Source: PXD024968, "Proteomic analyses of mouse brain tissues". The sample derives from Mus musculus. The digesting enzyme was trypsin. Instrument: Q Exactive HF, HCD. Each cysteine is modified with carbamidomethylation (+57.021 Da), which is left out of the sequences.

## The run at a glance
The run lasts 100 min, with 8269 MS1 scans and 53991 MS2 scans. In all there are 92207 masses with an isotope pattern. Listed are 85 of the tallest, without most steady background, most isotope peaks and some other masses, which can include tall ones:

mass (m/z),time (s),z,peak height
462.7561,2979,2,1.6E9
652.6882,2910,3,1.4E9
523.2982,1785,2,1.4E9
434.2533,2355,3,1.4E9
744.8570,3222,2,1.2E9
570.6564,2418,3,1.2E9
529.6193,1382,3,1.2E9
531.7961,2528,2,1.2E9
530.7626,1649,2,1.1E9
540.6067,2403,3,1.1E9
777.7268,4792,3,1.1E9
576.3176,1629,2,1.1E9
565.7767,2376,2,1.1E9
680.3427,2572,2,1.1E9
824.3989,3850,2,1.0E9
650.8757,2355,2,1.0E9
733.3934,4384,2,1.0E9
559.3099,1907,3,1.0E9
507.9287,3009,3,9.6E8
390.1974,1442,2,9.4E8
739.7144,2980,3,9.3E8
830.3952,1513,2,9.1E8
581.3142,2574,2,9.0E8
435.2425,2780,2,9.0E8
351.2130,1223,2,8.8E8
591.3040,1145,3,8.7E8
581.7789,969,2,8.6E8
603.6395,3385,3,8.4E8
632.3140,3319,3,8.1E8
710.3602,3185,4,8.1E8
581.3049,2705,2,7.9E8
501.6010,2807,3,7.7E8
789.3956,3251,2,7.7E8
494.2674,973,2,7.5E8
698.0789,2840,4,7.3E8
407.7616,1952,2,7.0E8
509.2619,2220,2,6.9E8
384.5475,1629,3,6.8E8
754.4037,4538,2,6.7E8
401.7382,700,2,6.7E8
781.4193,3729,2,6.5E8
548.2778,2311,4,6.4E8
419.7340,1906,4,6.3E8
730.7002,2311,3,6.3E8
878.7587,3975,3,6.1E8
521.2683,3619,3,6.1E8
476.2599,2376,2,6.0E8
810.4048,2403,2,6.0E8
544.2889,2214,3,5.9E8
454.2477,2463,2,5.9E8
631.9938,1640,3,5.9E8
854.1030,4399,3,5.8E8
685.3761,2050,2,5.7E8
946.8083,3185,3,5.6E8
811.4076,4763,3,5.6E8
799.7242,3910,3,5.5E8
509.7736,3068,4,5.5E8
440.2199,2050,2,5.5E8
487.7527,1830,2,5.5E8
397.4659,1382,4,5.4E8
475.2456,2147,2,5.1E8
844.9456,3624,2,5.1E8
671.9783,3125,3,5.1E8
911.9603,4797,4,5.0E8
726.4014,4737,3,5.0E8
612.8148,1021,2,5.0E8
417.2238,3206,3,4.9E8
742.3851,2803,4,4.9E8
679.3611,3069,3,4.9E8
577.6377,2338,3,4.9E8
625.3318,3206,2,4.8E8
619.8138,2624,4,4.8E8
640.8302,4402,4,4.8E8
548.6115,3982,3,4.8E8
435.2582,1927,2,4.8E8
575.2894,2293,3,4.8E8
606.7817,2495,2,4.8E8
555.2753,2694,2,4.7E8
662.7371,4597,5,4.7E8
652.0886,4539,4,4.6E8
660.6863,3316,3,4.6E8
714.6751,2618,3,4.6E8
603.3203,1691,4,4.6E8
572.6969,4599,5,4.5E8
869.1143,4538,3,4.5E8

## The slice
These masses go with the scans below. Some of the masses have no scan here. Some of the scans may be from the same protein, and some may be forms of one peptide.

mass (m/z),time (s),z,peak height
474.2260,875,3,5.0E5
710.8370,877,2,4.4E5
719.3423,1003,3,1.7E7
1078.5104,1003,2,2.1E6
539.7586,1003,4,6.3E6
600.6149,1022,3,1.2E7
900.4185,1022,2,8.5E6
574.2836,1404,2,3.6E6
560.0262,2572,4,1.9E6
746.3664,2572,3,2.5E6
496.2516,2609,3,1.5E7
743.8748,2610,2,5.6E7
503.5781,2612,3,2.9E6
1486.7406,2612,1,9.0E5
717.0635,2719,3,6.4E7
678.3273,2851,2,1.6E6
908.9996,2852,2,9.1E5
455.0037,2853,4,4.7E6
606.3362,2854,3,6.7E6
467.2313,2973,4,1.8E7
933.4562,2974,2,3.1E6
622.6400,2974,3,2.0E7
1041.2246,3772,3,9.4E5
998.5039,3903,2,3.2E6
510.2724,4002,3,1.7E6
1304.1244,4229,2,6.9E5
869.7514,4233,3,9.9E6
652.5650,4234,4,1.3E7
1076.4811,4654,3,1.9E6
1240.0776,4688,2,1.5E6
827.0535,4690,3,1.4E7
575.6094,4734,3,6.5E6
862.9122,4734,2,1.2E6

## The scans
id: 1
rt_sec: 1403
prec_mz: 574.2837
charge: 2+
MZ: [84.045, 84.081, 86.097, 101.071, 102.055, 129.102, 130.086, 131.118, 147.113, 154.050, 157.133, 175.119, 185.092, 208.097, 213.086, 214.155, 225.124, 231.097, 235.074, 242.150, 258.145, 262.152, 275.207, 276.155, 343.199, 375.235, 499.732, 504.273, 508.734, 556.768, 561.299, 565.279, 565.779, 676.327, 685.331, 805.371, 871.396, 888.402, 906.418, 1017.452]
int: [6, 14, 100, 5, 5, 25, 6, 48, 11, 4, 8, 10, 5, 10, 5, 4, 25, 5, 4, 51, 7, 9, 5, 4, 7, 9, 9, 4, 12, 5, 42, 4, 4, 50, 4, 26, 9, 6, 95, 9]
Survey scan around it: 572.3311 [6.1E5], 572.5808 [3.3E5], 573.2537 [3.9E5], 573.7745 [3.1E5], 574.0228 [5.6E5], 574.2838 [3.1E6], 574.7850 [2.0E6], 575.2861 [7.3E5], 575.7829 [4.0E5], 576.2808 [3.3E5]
Labelled peaks: 175.12 = y1 +R; 262.15 = y2 +S; 375.24 = y3 +L; 504.27 = y4 +E; 561.30 = y5 +G; 676.33 = y6 +N(deam); 805.37 = y7 +E; 906.42 = y8 +T; 242.15 = b2 +LQ; 343.20 = b3 +T; 888.40 = y8-H2O; 1017.45 = y9-NH3; 508.73 = y9-H2O²⁺; 225.12 = b2-NH3; 214.16 = a2; 565.28 = precursor-H2O²⁺; 213.09 = internal-TE-H2O; 231.10 = internal-TE; 84.05 = imm. E-H2O; 86.10 = imm. L/I; 101.07 = imm. Q; 102.06 = imm. E; 565.78 = precursor-H2O²⁺ 13C
Rank 1: LQTEN(deam)GELSR
Certainty: 0.99
Other contenders: nothing close
Protein: Myosin-7 (Myh7, Q91Z83)

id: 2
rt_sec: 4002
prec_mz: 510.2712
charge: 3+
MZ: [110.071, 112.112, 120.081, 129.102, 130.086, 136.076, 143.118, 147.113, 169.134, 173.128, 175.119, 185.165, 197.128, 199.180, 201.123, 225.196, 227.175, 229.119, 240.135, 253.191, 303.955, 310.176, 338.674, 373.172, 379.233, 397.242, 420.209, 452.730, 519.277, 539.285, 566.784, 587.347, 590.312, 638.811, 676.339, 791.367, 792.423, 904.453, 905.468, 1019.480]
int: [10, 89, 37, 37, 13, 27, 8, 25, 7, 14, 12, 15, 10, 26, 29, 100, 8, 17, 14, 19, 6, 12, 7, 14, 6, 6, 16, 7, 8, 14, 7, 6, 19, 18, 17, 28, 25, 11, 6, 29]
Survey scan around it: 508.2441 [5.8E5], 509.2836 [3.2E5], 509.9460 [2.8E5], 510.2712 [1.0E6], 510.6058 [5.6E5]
Labelled peaks: 147.11 = y1 +K; 791.37 = y6; 904.45 = y7 +I; 452.73 = y7²⁺; 129.10 = y1-H2O; 130.09 = y1-NH3; 110.07 = imm. H; 120.08 = imm. F
Rank 1: FLHNLIEEEKEK
Certainty: 0.80
Other contenders: VPVTSESHTLFPSK, 0.05
Protein: Structural maintenance of chromosomes flexible hinge domain-containing protein 1 (Smchd1, Q6P5D8), if the peptide is right

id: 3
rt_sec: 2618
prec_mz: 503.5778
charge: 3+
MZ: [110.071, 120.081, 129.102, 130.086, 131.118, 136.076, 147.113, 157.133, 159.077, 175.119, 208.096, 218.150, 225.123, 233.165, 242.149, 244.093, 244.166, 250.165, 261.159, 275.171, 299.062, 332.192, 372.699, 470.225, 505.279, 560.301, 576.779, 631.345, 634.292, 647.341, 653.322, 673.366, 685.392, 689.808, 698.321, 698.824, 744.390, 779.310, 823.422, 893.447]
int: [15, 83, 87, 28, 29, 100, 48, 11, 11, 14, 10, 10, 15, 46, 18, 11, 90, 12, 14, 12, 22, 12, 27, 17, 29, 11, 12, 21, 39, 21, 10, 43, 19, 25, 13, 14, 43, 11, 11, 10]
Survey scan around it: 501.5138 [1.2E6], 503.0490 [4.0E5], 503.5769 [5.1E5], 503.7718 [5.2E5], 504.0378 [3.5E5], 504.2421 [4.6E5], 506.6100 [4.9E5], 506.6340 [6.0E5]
Labelled peaks: 147.11 = y1 +K; 218.15 = y2 +A; 332.19 = y3 +N; 653.32 = y6 +E(na)AV; 823.42 = y8 +AV; 576.78 = y11²⁺ +AEE; 634.29 = y12²⁺ +D; 698.32 = y13²⁺ +Q; 242.15 = b2 +LQ; 129.10 = y1-H2O; 130.09 = y1-NH3; 689.81 = y13-NH3²⁺; 225.12 = b2-NH3; 698.82 = y13²⁺ 13C
Rank 1: LQDAEEAVEAVNAK and a sodium ion in place of a proton (+21.982 Da), position not fixed by the fragments
Certainty: 0.90
Other contenders: nothing close
Protein: Myosin-7 (Myh7, Q91Z83) (or a close relative)

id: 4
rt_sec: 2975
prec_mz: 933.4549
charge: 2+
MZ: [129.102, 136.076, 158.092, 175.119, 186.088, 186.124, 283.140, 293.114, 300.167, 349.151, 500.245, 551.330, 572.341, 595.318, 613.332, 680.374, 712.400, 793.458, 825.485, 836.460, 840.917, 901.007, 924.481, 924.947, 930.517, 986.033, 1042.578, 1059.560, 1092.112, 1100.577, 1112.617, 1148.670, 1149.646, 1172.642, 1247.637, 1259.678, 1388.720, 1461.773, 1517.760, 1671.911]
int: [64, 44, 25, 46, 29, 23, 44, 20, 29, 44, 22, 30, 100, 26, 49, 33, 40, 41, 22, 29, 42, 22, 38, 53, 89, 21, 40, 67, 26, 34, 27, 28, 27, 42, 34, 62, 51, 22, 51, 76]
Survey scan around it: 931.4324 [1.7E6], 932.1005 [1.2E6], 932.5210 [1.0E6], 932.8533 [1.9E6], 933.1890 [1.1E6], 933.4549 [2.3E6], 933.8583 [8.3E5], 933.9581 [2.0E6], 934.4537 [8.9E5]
Labelled peaks: 175.12 = y1 +R; 551.33 = y4 +TFK; 680.37 = y5 +E; 793.46 = y6 +L; 930.52 = y7 +H; 1059.56 = y8 +E; 1172.64 = y9 +L; 1259.68 = y10 +S; 1388.72 = y11 +E; 1517.76 = y12 +E; 840.92 = y13²⁺ +Y; 186.09 = b2 +NA; 349.15 = b3 +Y; 158.09 = a2; 924.95 = precursor-NH3²⁺; 293.11 = internal-YE; 136.08 = imm. Y
Rank 1: NAYEESLEHLETFKR
Certainty: 0.99
Other contenders: nothing close
Protein: Myosin-7 (Myh7, Q91Z83) (or a close relative)
Likely co-fragmented peptide: AENGKLVINGKPITIFQERDPTNIK, 3+, precursor 932.52. Ions: 500.25 = b5; 572.34 = y5; 613.33 = b6; 712.40 = b7; 825.49 = b8; 1100.58 = y9; 1247.64 = y10; 1461.77 = y12; 1671.91 = y14

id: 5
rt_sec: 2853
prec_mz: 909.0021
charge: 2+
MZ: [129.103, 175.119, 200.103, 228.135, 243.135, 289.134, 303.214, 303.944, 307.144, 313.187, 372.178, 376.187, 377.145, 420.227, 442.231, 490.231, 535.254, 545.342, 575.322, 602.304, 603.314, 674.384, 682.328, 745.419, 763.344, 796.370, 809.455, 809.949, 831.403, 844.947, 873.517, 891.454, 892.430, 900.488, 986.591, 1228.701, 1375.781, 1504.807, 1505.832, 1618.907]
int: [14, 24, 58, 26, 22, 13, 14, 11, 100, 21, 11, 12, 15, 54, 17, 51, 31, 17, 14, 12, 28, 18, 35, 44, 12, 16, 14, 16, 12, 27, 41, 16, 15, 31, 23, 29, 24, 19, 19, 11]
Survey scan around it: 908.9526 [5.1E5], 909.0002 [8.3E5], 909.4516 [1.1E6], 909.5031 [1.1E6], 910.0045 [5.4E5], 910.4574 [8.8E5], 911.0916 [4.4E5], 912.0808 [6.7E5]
Labelled peaks: 303.21 = y2 +RK; 545.34 = y4 +IE; 674.38 = y5 +E; 745.42 = y6 +A; 873.52 = y7 +K; 986.59 = y8 +I; 1228.70 = y10 +NQ; 1375.78 = y11 +F; 1504.81 = y12 +E; 809.46 = y13²⁺ +L; 200.10 = b2 +AQ; 313.19 = b3 +L; 442.23 = b4 +E; 831.40 = b7 +FNQ; 129.10 = y1-H2O; 900.49 = precursor-NH3²⁺; 372.18 = internal-EIE; 809.95 = y13²⁺ 13C
Rank 1: AQLEFNQIKAEIERK
Certainty: 0.99
Other contenders: nothing close
Protein: Myosin-7 (Myh7, Q91Z83) (or a close relative)

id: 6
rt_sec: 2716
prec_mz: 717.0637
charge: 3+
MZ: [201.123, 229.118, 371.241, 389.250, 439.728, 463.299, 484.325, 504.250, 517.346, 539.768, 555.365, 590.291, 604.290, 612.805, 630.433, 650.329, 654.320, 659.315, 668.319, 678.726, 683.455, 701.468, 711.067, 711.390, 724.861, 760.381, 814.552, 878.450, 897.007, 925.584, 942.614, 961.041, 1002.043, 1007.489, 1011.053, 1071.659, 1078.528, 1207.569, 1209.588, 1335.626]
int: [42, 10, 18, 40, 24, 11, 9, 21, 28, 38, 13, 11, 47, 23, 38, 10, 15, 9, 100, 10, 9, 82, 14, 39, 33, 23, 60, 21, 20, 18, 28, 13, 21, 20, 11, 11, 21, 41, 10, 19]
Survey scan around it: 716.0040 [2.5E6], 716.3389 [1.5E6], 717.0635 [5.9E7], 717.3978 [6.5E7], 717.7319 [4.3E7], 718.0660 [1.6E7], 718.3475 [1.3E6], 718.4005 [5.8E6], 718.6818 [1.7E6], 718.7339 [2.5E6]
Labelled peaks: none
Rank 1: no peptide assigned

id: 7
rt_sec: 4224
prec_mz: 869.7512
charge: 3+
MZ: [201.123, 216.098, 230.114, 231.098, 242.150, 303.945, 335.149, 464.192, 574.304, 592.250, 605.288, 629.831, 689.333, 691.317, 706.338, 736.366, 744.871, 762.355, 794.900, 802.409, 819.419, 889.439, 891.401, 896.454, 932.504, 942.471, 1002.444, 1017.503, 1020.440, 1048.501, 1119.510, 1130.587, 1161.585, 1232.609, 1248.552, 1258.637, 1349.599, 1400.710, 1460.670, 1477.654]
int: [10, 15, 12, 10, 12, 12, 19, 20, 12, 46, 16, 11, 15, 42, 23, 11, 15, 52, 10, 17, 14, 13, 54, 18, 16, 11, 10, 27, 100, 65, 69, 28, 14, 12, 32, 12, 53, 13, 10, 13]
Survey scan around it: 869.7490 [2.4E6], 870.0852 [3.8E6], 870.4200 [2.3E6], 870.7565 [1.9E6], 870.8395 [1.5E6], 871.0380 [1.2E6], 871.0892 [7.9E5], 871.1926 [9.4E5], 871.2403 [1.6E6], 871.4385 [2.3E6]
Labelled peaks: 335.15 = y2 +CR; 464.19 = y3 +E; 592.25 = y4 +Q; 691.32 = y5 +V; 762.36 = y6 +A; 891.40 = y7 +E; 1020.44 = y8 +E; 1119.51 = y9 +V; 1248.55 = y10 +E; 1349.60 = y11 +T; 1477.65 = y12 +Q; 574.30 = b5; 689.33 = b6 +D; 802.41 = b7 +L; 889.44 = b8 +S; 1017.50 = b9 +Q; 1130.59 = b10 +L; 1258.64 = b11 +Q; 629.83 = b11²⁺; 744.87 = b13²⁺ +TE; 201.12 = internal-LS; 216.10 = internal-SQ; 230.11 = internal-QT; 231.10 = internal-TE; 242.15 = internal-QL
Rank 1: KKMDADLSQLQTEVEEAVQECR
Certainty: 0.99
Other contenders: nothing close
Protein: Myosin-7 (Myh7, Q91Z83)

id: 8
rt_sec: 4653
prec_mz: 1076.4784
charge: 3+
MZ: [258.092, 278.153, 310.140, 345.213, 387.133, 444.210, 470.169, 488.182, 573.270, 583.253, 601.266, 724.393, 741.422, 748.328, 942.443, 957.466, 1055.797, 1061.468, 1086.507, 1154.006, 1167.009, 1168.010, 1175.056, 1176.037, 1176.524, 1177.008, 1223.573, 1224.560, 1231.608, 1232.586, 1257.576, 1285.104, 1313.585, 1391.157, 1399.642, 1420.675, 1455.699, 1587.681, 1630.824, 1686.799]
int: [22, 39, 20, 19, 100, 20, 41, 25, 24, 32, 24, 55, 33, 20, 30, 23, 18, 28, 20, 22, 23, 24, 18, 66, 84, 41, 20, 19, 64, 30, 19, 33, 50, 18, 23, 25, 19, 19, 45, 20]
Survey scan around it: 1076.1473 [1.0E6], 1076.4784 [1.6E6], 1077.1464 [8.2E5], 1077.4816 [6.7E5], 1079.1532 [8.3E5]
Labelled peaks: none
Rank 1: no peptide assigned

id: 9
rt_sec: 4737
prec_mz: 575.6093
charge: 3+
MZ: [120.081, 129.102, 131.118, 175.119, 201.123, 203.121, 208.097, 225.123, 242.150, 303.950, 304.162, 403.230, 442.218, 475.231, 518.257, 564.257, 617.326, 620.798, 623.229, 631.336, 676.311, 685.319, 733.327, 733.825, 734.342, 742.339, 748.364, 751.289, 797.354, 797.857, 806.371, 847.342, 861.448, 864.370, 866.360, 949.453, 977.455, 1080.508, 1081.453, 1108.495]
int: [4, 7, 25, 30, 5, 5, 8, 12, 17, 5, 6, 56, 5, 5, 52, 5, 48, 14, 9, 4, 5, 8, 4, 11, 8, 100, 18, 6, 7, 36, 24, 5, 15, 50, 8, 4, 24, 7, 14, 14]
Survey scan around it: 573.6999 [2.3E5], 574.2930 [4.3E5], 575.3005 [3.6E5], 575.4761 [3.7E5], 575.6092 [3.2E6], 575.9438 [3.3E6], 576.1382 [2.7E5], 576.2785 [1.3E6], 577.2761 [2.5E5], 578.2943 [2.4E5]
Labelled peaks: 175.12 = y1 +R; 304.16 = y2 +E; 403.23 = y3 +V; 518.26 = y4 +D; 617.33 = y5 +V; 748.36 = y6 +M; 861.45 = y7 +L; 564.26 = y9²⁺ +ED(na); 620.80 = y10²⁺ +I; 685.32 = y11²⁺ +E; 742.34 = y12²⁺ +N; 806.37 = y13²⁺ +Q; 242.15 = b2 +LQ; 864.37 = b7; 977.46 = b8 +L; 1108.50 = b9 +M; 676.31 = y11-H2O²⁺; 733.33 = y12-H2O²⁺; 733.83 = y12-NH3²⁺; 797.86 = y13-NH3²⁺; 225.12 = b2-NH3; 847.34 = b7-NH3; 1080.51 = a9
Rank 1: LQNEIEDLMVDVER, carrying a sodium ion in place of a proton (+21.982 Da) at an undetermined site
Certainty: 0.90
Other contenders: nothing close
Protein: Myosin-7 (Myh7, Q91Z83) (or a close relative)

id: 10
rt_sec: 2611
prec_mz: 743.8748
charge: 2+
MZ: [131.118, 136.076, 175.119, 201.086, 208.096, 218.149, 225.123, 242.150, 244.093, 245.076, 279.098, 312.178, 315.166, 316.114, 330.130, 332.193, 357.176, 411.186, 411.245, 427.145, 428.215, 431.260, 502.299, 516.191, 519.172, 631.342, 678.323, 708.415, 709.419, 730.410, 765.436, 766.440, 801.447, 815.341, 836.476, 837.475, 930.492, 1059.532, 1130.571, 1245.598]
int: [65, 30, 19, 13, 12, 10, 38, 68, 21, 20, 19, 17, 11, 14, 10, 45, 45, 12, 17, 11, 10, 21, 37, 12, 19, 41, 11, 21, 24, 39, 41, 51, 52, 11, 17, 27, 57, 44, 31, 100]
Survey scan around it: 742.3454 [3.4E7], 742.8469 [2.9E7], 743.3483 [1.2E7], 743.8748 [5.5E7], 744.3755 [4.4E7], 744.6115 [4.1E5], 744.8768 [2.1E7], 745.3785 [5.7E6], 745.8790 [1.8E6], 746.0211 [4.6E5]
Against scan 3, the neutral mass is about 21.98 Da lighter. Recurring here: scan 3's b2, y2 and y3. Shifted by that mass: that scan's y6 to 631.34, y8 to 801.45.
Labelled peaks: 218.15 = y2 +AK; 332.19 = y3 +N; 431.26 = y4 +V; 502.30 = y5 +A; 631.34 = y6 +E; 730.41 = y7 +V; 801.45 = y8 +A; 930.49 = y9 +E; 1059.53 = y10 +E; 1130.57 = y11 +A; 1245.60 = y12 +D; 242.15 = b2 +LQ; 357.18 = b3 +D; 428.22 = b4 +A; 315.17 = y3-NH3; 678.32 = y13-H2O²⁺; 225.12 = b2-NH3; 411.19 = b4-NH3; 201.09 = internal-AE; 244.09 = internal-QD; 316.11 = internal-DAE; 330.13 = internal-AEE
Rank 1: LQDAEEAVEAVNAK
Certainty: 0.99
Other contenders: nothing close
Protein: Myosin-7 (Myh7, Q91Z83) (or a close relative)

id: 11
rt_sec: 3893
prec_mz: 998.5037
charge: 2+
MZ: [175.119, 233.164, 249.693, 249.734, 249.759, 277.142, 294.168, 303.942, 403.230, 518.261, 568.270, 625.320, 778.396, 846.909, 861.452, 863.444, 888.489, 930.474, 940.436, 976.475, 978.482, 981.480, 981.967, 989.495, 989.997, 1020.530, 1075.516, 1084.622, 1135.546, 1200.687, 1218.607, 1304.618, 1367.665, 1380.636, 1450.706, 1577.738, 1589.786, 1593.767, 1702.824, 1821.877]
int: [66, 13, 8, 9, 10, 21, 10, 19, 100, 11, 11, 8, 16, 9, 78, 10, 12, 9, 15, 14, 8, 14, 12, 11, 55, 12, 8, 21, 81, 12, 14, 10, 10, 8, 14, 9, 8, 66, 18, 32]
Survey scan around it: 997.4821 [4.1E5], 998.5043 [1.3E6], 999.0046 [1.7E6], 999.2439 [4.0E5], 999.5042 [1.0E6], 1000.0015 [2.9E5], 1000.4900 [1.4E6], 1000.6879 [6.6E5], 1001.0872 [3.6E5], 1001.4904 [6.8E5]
Relative to scan 9, the neutral mass is about 271.19 Da heavier. Recurring here: that scan's y1, y3, y4 and y7. Moved by the same mass: that scan's b7 to 1135.55 (b9 here).
Labelled peaks: 175.12 = y1 +R; 403.23 = y3 +VE; 518.26 = y4 +D; 861.45 = y7 +LMV; 976.48 = y8 +D; 1218.61 = y10 +IE; 1702.82 = y14; 294.17 = b2 +HR; 778.40 = b6; 1020.53 = b8 +IE; 1135.55 = b9 +D; 568.27 = b9²⁺; 1593.77 = b13; 846.91 = b14²⁺ +V; 1821.88 = b15 +E; 277.14 = b2-NH3; 989.50 = precursor-H2O²⁺; 990.00 = precursor-NH3²⁺
Rank 1: HRLQNEIEDLMVDVER
Certainty: 0.99
Other contenders: nothing close
Protein: Myosin-7 (Myh7, Q91Z83) (or a close relative)

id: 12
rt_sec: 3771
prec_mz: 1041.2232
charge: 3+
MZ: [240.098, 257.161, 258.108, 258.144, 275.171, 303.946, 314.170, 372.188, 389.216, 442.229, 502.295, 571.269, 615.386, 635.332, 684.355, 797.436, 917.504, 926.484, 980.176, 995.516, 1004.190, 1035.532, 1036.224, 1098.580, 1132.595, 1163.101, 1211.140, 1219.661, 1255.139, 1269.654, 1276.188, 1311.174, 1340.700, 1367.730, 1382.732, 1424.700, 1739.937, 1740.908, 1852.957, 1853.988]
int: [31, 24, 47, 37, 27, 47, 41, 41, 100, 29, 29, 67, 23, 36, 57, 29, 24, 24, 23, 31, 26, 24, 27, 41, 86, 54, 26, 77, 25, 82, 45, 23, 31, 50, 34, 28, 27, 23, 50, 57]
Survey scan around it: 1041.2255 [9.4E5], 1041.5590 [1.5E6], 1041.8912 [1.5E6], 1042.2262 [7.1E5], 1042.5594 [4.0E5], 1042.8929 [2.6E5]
Labelled peaks: 275.17 = y2 +QK; 389.22 = y3 +N; 502.30 = y4 +I; 615.39 = y5 +L; 917.50 = y8 +NTS; 1132.60 = y10 +SQ; 1269.65 = y11 +H; 635.33 = y11²⁺; 1382.73 = y12 +L; 1098.58 = y19²⁺; 1163.10 = y20²⁺ +E; 1219.66 = y21²⁺ +I; 1276.19 = y22²⁺ +L; 1340.70 = y23²⁺ +E; 314.17 = b3 +LAE; 442.23 = b4 +Q; 571.27 = b5 +E; 684.36 = b6 +L; 797.44 = b7 +I; 926.48 = b8 +E; 1739.94 = b15; 995.52 = b17²⁺ +LH; 257.16 = y2-H2O; 258.14 = y2-NH3; 372.19 = y3-NH3; 1211.14 = y21-NH3²⁺; 1035.53 = precursor-NH3³⁺; 240.10 = internal-EQ-H2O; 258.11 = internal-EQ
Rank 1: LAEQELIETSERVQLLHSQNTSLINQK
Certainty: 0.99
Other contenders: nothing close
Protein: Myosin-7 (Myh7, Q91Z83) (or a close relative)

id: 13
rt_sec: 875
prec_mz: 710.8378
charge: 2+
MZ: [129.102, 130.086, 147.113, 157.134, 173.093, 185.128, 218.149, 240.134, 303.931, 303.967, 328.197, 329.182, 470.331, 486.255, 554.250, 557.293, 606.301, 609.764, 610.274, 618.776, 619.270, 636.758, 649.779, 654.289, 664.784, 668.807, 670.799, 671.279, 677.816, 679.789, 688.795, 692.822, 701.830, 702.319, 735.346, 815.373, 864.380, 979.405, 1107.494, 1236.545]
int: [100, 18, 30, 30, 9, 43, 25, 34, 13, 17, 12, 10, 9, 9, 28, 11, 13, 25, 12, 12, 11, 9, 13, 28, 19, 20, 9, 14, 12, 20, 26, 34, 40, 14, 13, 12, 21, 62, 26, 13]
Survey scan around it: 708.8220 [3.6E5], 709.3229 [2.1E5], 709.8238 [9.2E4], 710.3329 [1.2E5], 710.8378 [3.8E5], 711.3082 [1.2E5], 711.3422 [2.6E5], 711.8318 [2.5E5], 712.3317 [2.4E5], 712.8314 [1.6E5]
Labelled peaks: 147.11 = y1 +K; 218.15 = y2 +A; 606.30 = y5 +MEQ; 735.35 = y6 +E; 864.38 = y7 +E; 979.41 = y8 +D; 1107.49 = y9 +K; 554.25 = y9²⁺; 1236.55 = y10 +E; 618.78 = y10²⁺; 654.29 = y11²⁺ +A; 185.13 = b2 +LA; 557.29 = b5 +EKD; 815.37 = b7 +EE; 129.10 = y1-H2O; 130.09 = y1-NH3; 328.20 = y3-H2O; 329.18 = y3-NH3; 609.76 = y10-H2O²⁺; 157.13 = a2; 701.83 = precursor-H2O²⁺; 702.32 = precursor-NH3²⁺
Rank 1: LAEKDEEMEQAK
Certainty: 0.99
Other contenders: nothing close
Protein: Myosin-7 (Myh7, Q91Z83) (or a close relative)

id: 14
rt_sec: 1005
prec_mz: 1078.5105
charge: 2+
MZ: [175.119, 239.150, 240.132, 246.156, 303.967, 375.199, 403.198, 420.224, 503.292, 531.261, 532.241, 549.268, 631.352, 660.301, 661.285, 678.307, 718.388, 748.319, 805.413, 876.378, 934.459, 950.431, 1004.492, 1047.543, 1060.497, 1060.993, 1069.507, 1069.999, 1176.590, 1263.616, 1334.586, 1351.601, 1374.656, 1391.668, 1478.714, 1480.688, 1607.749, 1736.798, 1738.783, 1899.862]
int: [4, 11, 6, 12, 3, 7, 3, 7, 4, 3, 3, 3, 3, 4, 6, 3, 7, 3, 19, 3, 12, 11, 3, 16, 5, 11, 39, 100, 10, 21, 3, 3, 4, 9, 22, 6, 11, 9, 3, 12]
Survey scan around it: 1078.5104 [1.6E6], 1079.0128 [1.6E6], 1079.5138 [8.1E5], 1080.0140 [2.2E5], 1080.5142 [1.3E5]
Labelled peaks: 175.12 = y1 +R; 246.16 = y2 +A; 375.20 = y3 +E; 503.29 = y4 +K; 631.35 = y5 +Q; 718.39 = y6 +S; 805.41 = y7 +S; 934.46 = y8 +E; 1047.54 = y9 +L; 1176.59 = y10 +E; 1263.62 = y11 +S; 1391.67 = y12 +Q; 1478.71 = y13 +S; 1607.75 = y14 +E; 1736.80 = y15 +E; 1899.86 = y16 +Y; 950.43 = y16²⁺; 420.22 = b3 +QKY; 549.27 = b4 +E; 678.31 = b5 +E; 1351.60 = b11; 1374.66 = y12-NH3; 239.15 = b2-H2O; 240.13 = b2-NH3; 403.20 = b3-NH3; 531.26 = b4-H2O; 532.24 = b4-NH3; 660.30 = b5-H2O; 661.29 = b5-NH3; 748.32 = b6-NH3; 876.38 = b7-NH3; 1334.59 = b11-NH3; 1069.51 = precursor-H2O²⁺; 1070.00 = precursor-NH3²⁺
Rank 1: QKYEESQSELESSQKEAR
Certainty: 0.99
Other contenders: nothing close
Protein: Myosin-7 (Myh7, Q91Z83) (or a close relative)

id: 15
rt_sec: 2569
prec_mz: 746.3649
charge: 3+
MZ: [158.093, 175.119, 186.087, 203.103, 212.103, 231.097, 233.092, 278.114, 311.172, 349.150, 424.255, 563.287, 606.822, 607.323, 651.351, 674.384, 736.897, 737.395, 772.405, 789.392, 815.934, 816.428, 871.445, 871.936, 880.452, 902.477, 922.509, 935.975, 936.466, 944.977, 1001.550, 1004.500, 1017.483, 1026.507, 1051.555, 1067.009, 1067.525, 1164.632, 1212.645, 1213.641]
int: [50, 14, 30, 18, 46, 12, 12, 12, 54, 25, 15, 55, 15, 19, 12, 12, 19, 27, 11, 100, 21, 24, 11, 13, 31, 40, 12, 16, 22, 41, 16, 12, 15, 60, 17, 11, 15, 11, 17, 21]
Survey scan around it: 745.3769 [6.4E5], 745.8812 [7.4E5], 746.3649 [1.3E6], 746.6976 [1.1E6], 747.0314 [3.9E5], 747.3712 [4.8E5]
Compared with scan 4, this peptide measures about 371.18 Da heavier. Recurring here: that scan's b2 and b3. Shifted by that mass, divided by the ion's charge: that scan's y4 to 922.51 (y7 here), y5 to 1051.56 (y8 here), y6 to 1164.63 (y9 here), y13²⁺ to 1026.51 (y16²⁺ here).
Labelled peaks: 674.38 = y5; 922.51 = y7 +TF; 1051.56 = y8 +E; 1164.63 = y9 +L; 651.35 = y10²⁺ +H; 772.41 = y12²⁺ +LE; 815.93 = y13²⁺ +S; 880.45 = y14²⁺ +E; 944.98 = y15²⁺ +E; 1026.51 = y16²⁺ +Y; 186.09 = b2 +NA; 349.15 = b3 +Y; 871.45 = y14-H2O²⁺; 871.94 = y14-NH3²⁺; 935.98 = y15-H2O²⁺; 936.47 = y15-NH3²⁺; 158.09 = a2; 203.10 = internal-ET-CO; 231.10 = internal-ET; 816.43 = y13²⁺ 13C
Rank 1: NAYEESLEHLETFKRENK
Certainty: 0.99
Other contenders: nothing close
Protein: Myosin-7 (Myh7, Q91Z83) (or a close relative)

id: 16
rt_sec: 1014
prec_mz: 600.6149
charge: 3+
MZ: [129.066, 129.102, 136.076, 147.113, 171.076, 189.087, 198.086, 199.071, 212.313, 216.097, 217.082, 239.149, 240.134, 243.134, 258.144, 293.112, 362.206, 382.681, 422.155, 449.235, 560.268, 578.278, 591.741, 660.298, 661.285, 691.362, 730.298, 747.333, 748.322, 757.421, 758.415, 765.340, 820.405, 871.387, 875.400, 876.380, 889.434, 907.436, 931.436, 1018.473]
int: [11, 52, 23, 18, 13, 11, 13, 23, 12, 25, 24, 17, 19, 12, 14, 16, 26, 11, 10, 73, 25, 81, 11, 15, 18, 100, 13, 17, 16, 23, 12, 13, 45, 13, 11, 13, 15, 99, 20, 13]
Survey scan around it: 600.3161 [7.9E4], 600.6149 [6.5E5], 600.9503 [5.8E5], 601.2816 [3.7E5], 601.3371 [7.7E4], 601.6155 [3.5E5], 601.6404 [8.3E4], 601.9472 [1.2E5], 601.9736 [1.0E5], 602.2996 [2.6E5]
Compared with scan 14, the neutral mass is about 356.18 Da lighter. Moved by the same mass: that scan's y4 to 147.11 (y1 here), y6 to 362.21 (y3 here), y7 to 449.24 (y4 here), y8 to 578.28 (y5 here), y9 to 691.36 (y6 here).
Labelled peaks: 147.11 = y1 +K; 362.21 = y3 +SQ; 449.24 = y4 +S; 578.28 = y5 +E; 691.36 = y6 +L; 820.41 = y7 +E; 907.44 = y8 +S; 765.34 = b6; 129.10 = y1-H2O; 258.14 = y2-NH3; 560.27 = y5-H2O; 889.43 = y8-H2O; 1018.47 = y9-NH3; 239.15 = b2-H2O; 240.13 = b2-NH3; 660.30 = b5-H2O; 661.29 = b5-NH3; 747.33 = b6-H2O; 748.32 = b6-NH3; 876.38 = b7-NH3; 189.09 = internal-ES-CO; 198.09 = internal-SQ-H2O; 199.07 = internal-ES-H2O; 216.10 = internal-SQ; 217.08 = internal-ES; 243.13 = internal-EL; 293.11 = internal-YE; 422.16 = internal-YEE; 136.08 = imm. Y
Rank 1: QKYEESQSELESSQK
Certainty: 0.99
Other contenders: nothing close
Protein: Myosin-7 (Myh7, Q91Z83) (or a close relative)

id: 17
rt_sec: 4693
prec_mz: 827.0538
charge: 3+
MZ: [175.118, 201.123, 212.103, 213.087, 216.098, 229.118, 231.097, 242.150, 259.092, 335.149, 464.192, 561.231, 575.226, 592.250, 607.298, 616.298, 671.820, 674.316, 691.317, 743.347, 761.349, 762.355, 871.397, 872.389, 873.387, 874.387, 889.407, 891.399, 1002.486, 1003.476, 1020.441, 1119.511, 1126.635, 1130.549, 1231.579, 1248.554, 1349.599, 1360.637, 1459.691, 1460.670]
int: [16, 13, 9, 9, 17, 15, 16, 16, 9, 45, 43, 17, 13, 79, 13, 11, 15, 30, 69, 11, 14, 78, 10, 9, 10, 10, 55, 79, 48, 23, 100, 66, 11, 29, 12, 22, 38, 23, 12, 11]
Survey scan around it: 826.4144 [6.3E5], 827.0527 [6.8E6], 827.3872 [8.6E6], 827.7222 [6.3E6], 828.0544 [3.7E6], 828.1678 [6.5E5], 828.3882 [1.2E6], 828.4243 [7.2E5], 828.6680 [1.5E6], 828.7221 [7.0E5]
Relative to scan 7, this peptide measures about 128.09 Da lighter. Recurring here: that scan's y4, y5, y6, y7, y8, y9, y10 and y11. Shifted by that mass: scan 7's b6 to 561.23 (b5 here), b7 to 674.32 (b6 here), b8 to 761.35 (b7 here), b9 to 889.41 (b8 here), b10 to 1002.49 (b9 here).
Labelled peaks: 175.12 = y1 +R; 335.15 = y2 +C; 464.19 = y3 +E; 592.25 = y4 +Q; 691.32 = y5 +V; 762.36 = y6 +A; 891.40 = y7 +E; 1020.44 = y8 +E; 1119.51 = y9 +V; 1248.55 = y10 +E; 1349.60 = y11 +T; 561.23 = b5; 674.32 = b6 +L; 761.35 = b7 +S; 889.41 = b8 +Q; 1002.49 = b9 +L; 1130.55 = b10 +Q; 616.30 = b11²⁺ +T; 1360.64 = b12 +E; 575.23 = y4-NH3; 873.39 = y7-H2O; 871.40 = b8-H2O; 607.30 = b11-H2O²⁺; 671.82 = b12-H2O²⁺; 201.12 = internal-LS; 213.09 = internal-TE-H2O; 216.10 = internal-SQ; 229.12 = internal-DL; 231.10 = internal-TE; 242.15 = internal-QL; 259.09 = internal-EE; 874.39 = y7-H2O 13C
Rank 1: KMDADLSQLQTEVEEAVQECR
Certainty: 0.99
Other contenders: nothing close
Protein: Myosin-7 (Myh7, Q91Z83)

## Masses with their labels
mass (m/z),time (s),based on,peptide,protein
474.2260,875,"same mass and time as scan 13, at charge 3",LAEKDEEMEQAK,Myh7 (or a close relative)
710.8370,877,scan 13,LAEKDEEMEQAK,Myh7 (or a close relative)
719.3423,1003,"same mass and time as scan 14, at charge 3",QKYEESQSELESSQKEAR,Myh7 (or a close relative)
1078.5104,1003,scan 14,QKYEESQSELESSQKEAR,Myh7 (or a close relative)
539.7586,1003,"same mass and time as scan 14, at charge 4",QKYEESQSELESSQKEAR,Myh7 (or a close relative)
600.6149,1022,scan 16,QKYEESQSELESSQK,Myh7 (or a close relative)
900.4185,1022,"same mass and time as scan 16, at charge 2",QKYEESQSELESSQK,Myh7 (or a close relative)
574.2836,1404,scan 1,LQTEN(deam)GELSR,Myh7
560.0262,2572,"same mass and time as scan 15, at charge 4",NAYEESLEHLETFKRENK,Myh7 (or a close relative)
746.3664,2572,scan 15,NAYEESLEHLETFKRENK,Myh7 (or a close relative)
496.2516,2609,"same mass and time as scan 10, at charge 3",LQDAEEAVEAVNAK,Myh7 (or a close relative)
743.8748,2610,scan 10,LQDAEEAVEAVNAK,Myh7 (or a close relative)
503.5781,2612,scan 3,"LQDAEEAVEAVNAK, carrying a sodium ion in place of a proton (+21.982 Da) at an undetermined site",Myh7 (or a close relative)
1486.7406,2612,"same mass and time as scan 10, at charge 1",LQDAEEAVEAVNAK,Myh7 (or a close relative)
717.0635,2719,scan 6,unlabelled,-
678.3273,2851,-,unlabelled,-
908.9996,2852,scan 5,AQLEFNQIKAEIERK,Myh7 (or a close relative)
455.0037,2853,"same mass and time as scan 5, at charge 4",AQLEFNQIKAEIERK,Myh7 (or a close relative)
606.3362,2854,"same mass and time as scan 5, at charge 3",AQLEFNQIKAEIERK,Myh7 (or a close relative)
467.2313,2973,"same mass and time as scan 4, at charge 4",NAYEESLEHLETFKR,Myh7 (or a close relative)
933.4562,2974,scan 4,NAYEESLEHLETFKR,Myh7 (or a close relative)
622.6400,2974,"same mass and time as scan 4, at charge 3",NAYEESLEHLETFKR,Myh7 (or a close relative)
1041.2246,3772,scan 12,LAEQELIETSERVQLLHSQNTSLINQK,Myh7 (or a close relative)
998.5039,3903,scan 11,HRLQNEIEDLMVDVER,Myh7 (or a close relative)
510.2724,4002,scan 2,FLHNLIEEEKEK (uncertain),"Smchd1, if the peptide is right"
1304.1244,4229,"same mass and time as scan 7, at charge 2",KKMDADLSQLQTEVEEAVQECR,Myh7
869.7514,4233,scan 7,KKMDADLSQLQTEVEEAVQECR,Myh7
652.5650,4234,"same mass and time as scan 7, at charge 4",KKMDADLSQLQTEVEEAVQECR,Myh7
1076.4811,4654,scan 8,unlabelled,-
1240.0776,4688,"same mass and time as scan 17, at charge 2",KMDADLSQLQTEVEEAVQECR,Myh7
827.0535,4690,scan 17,KMDADLSQLQTEVEEAVQECR,Myh7
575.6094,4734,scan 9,LQNEIEDLMVDVER with a sodium ion in place of a proton (+21.982 Da) (unlocalised),Myh7 (or a close relative)
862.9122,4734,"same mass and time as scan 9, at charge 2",LQNEIEDLMVDVER + a sodium ion in place of a proton (+21.982 Da) (site open),Myh7 (or a close relative)

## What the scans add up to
- Scans 1, 3, 4, 5, 7, 9, 10, 11, 12, 13, 14, 15, 16 and 17: 13 peptides of Myosin-7 (Myh7, Q91Z83). These scans cover residues 1280-1289, 1397-1410, 1419-1434, 1458-1475, 1486-1503, 1561-1587 and 1701-1749 of its 1935 residues. 10 of the peptides could also come from a close relative.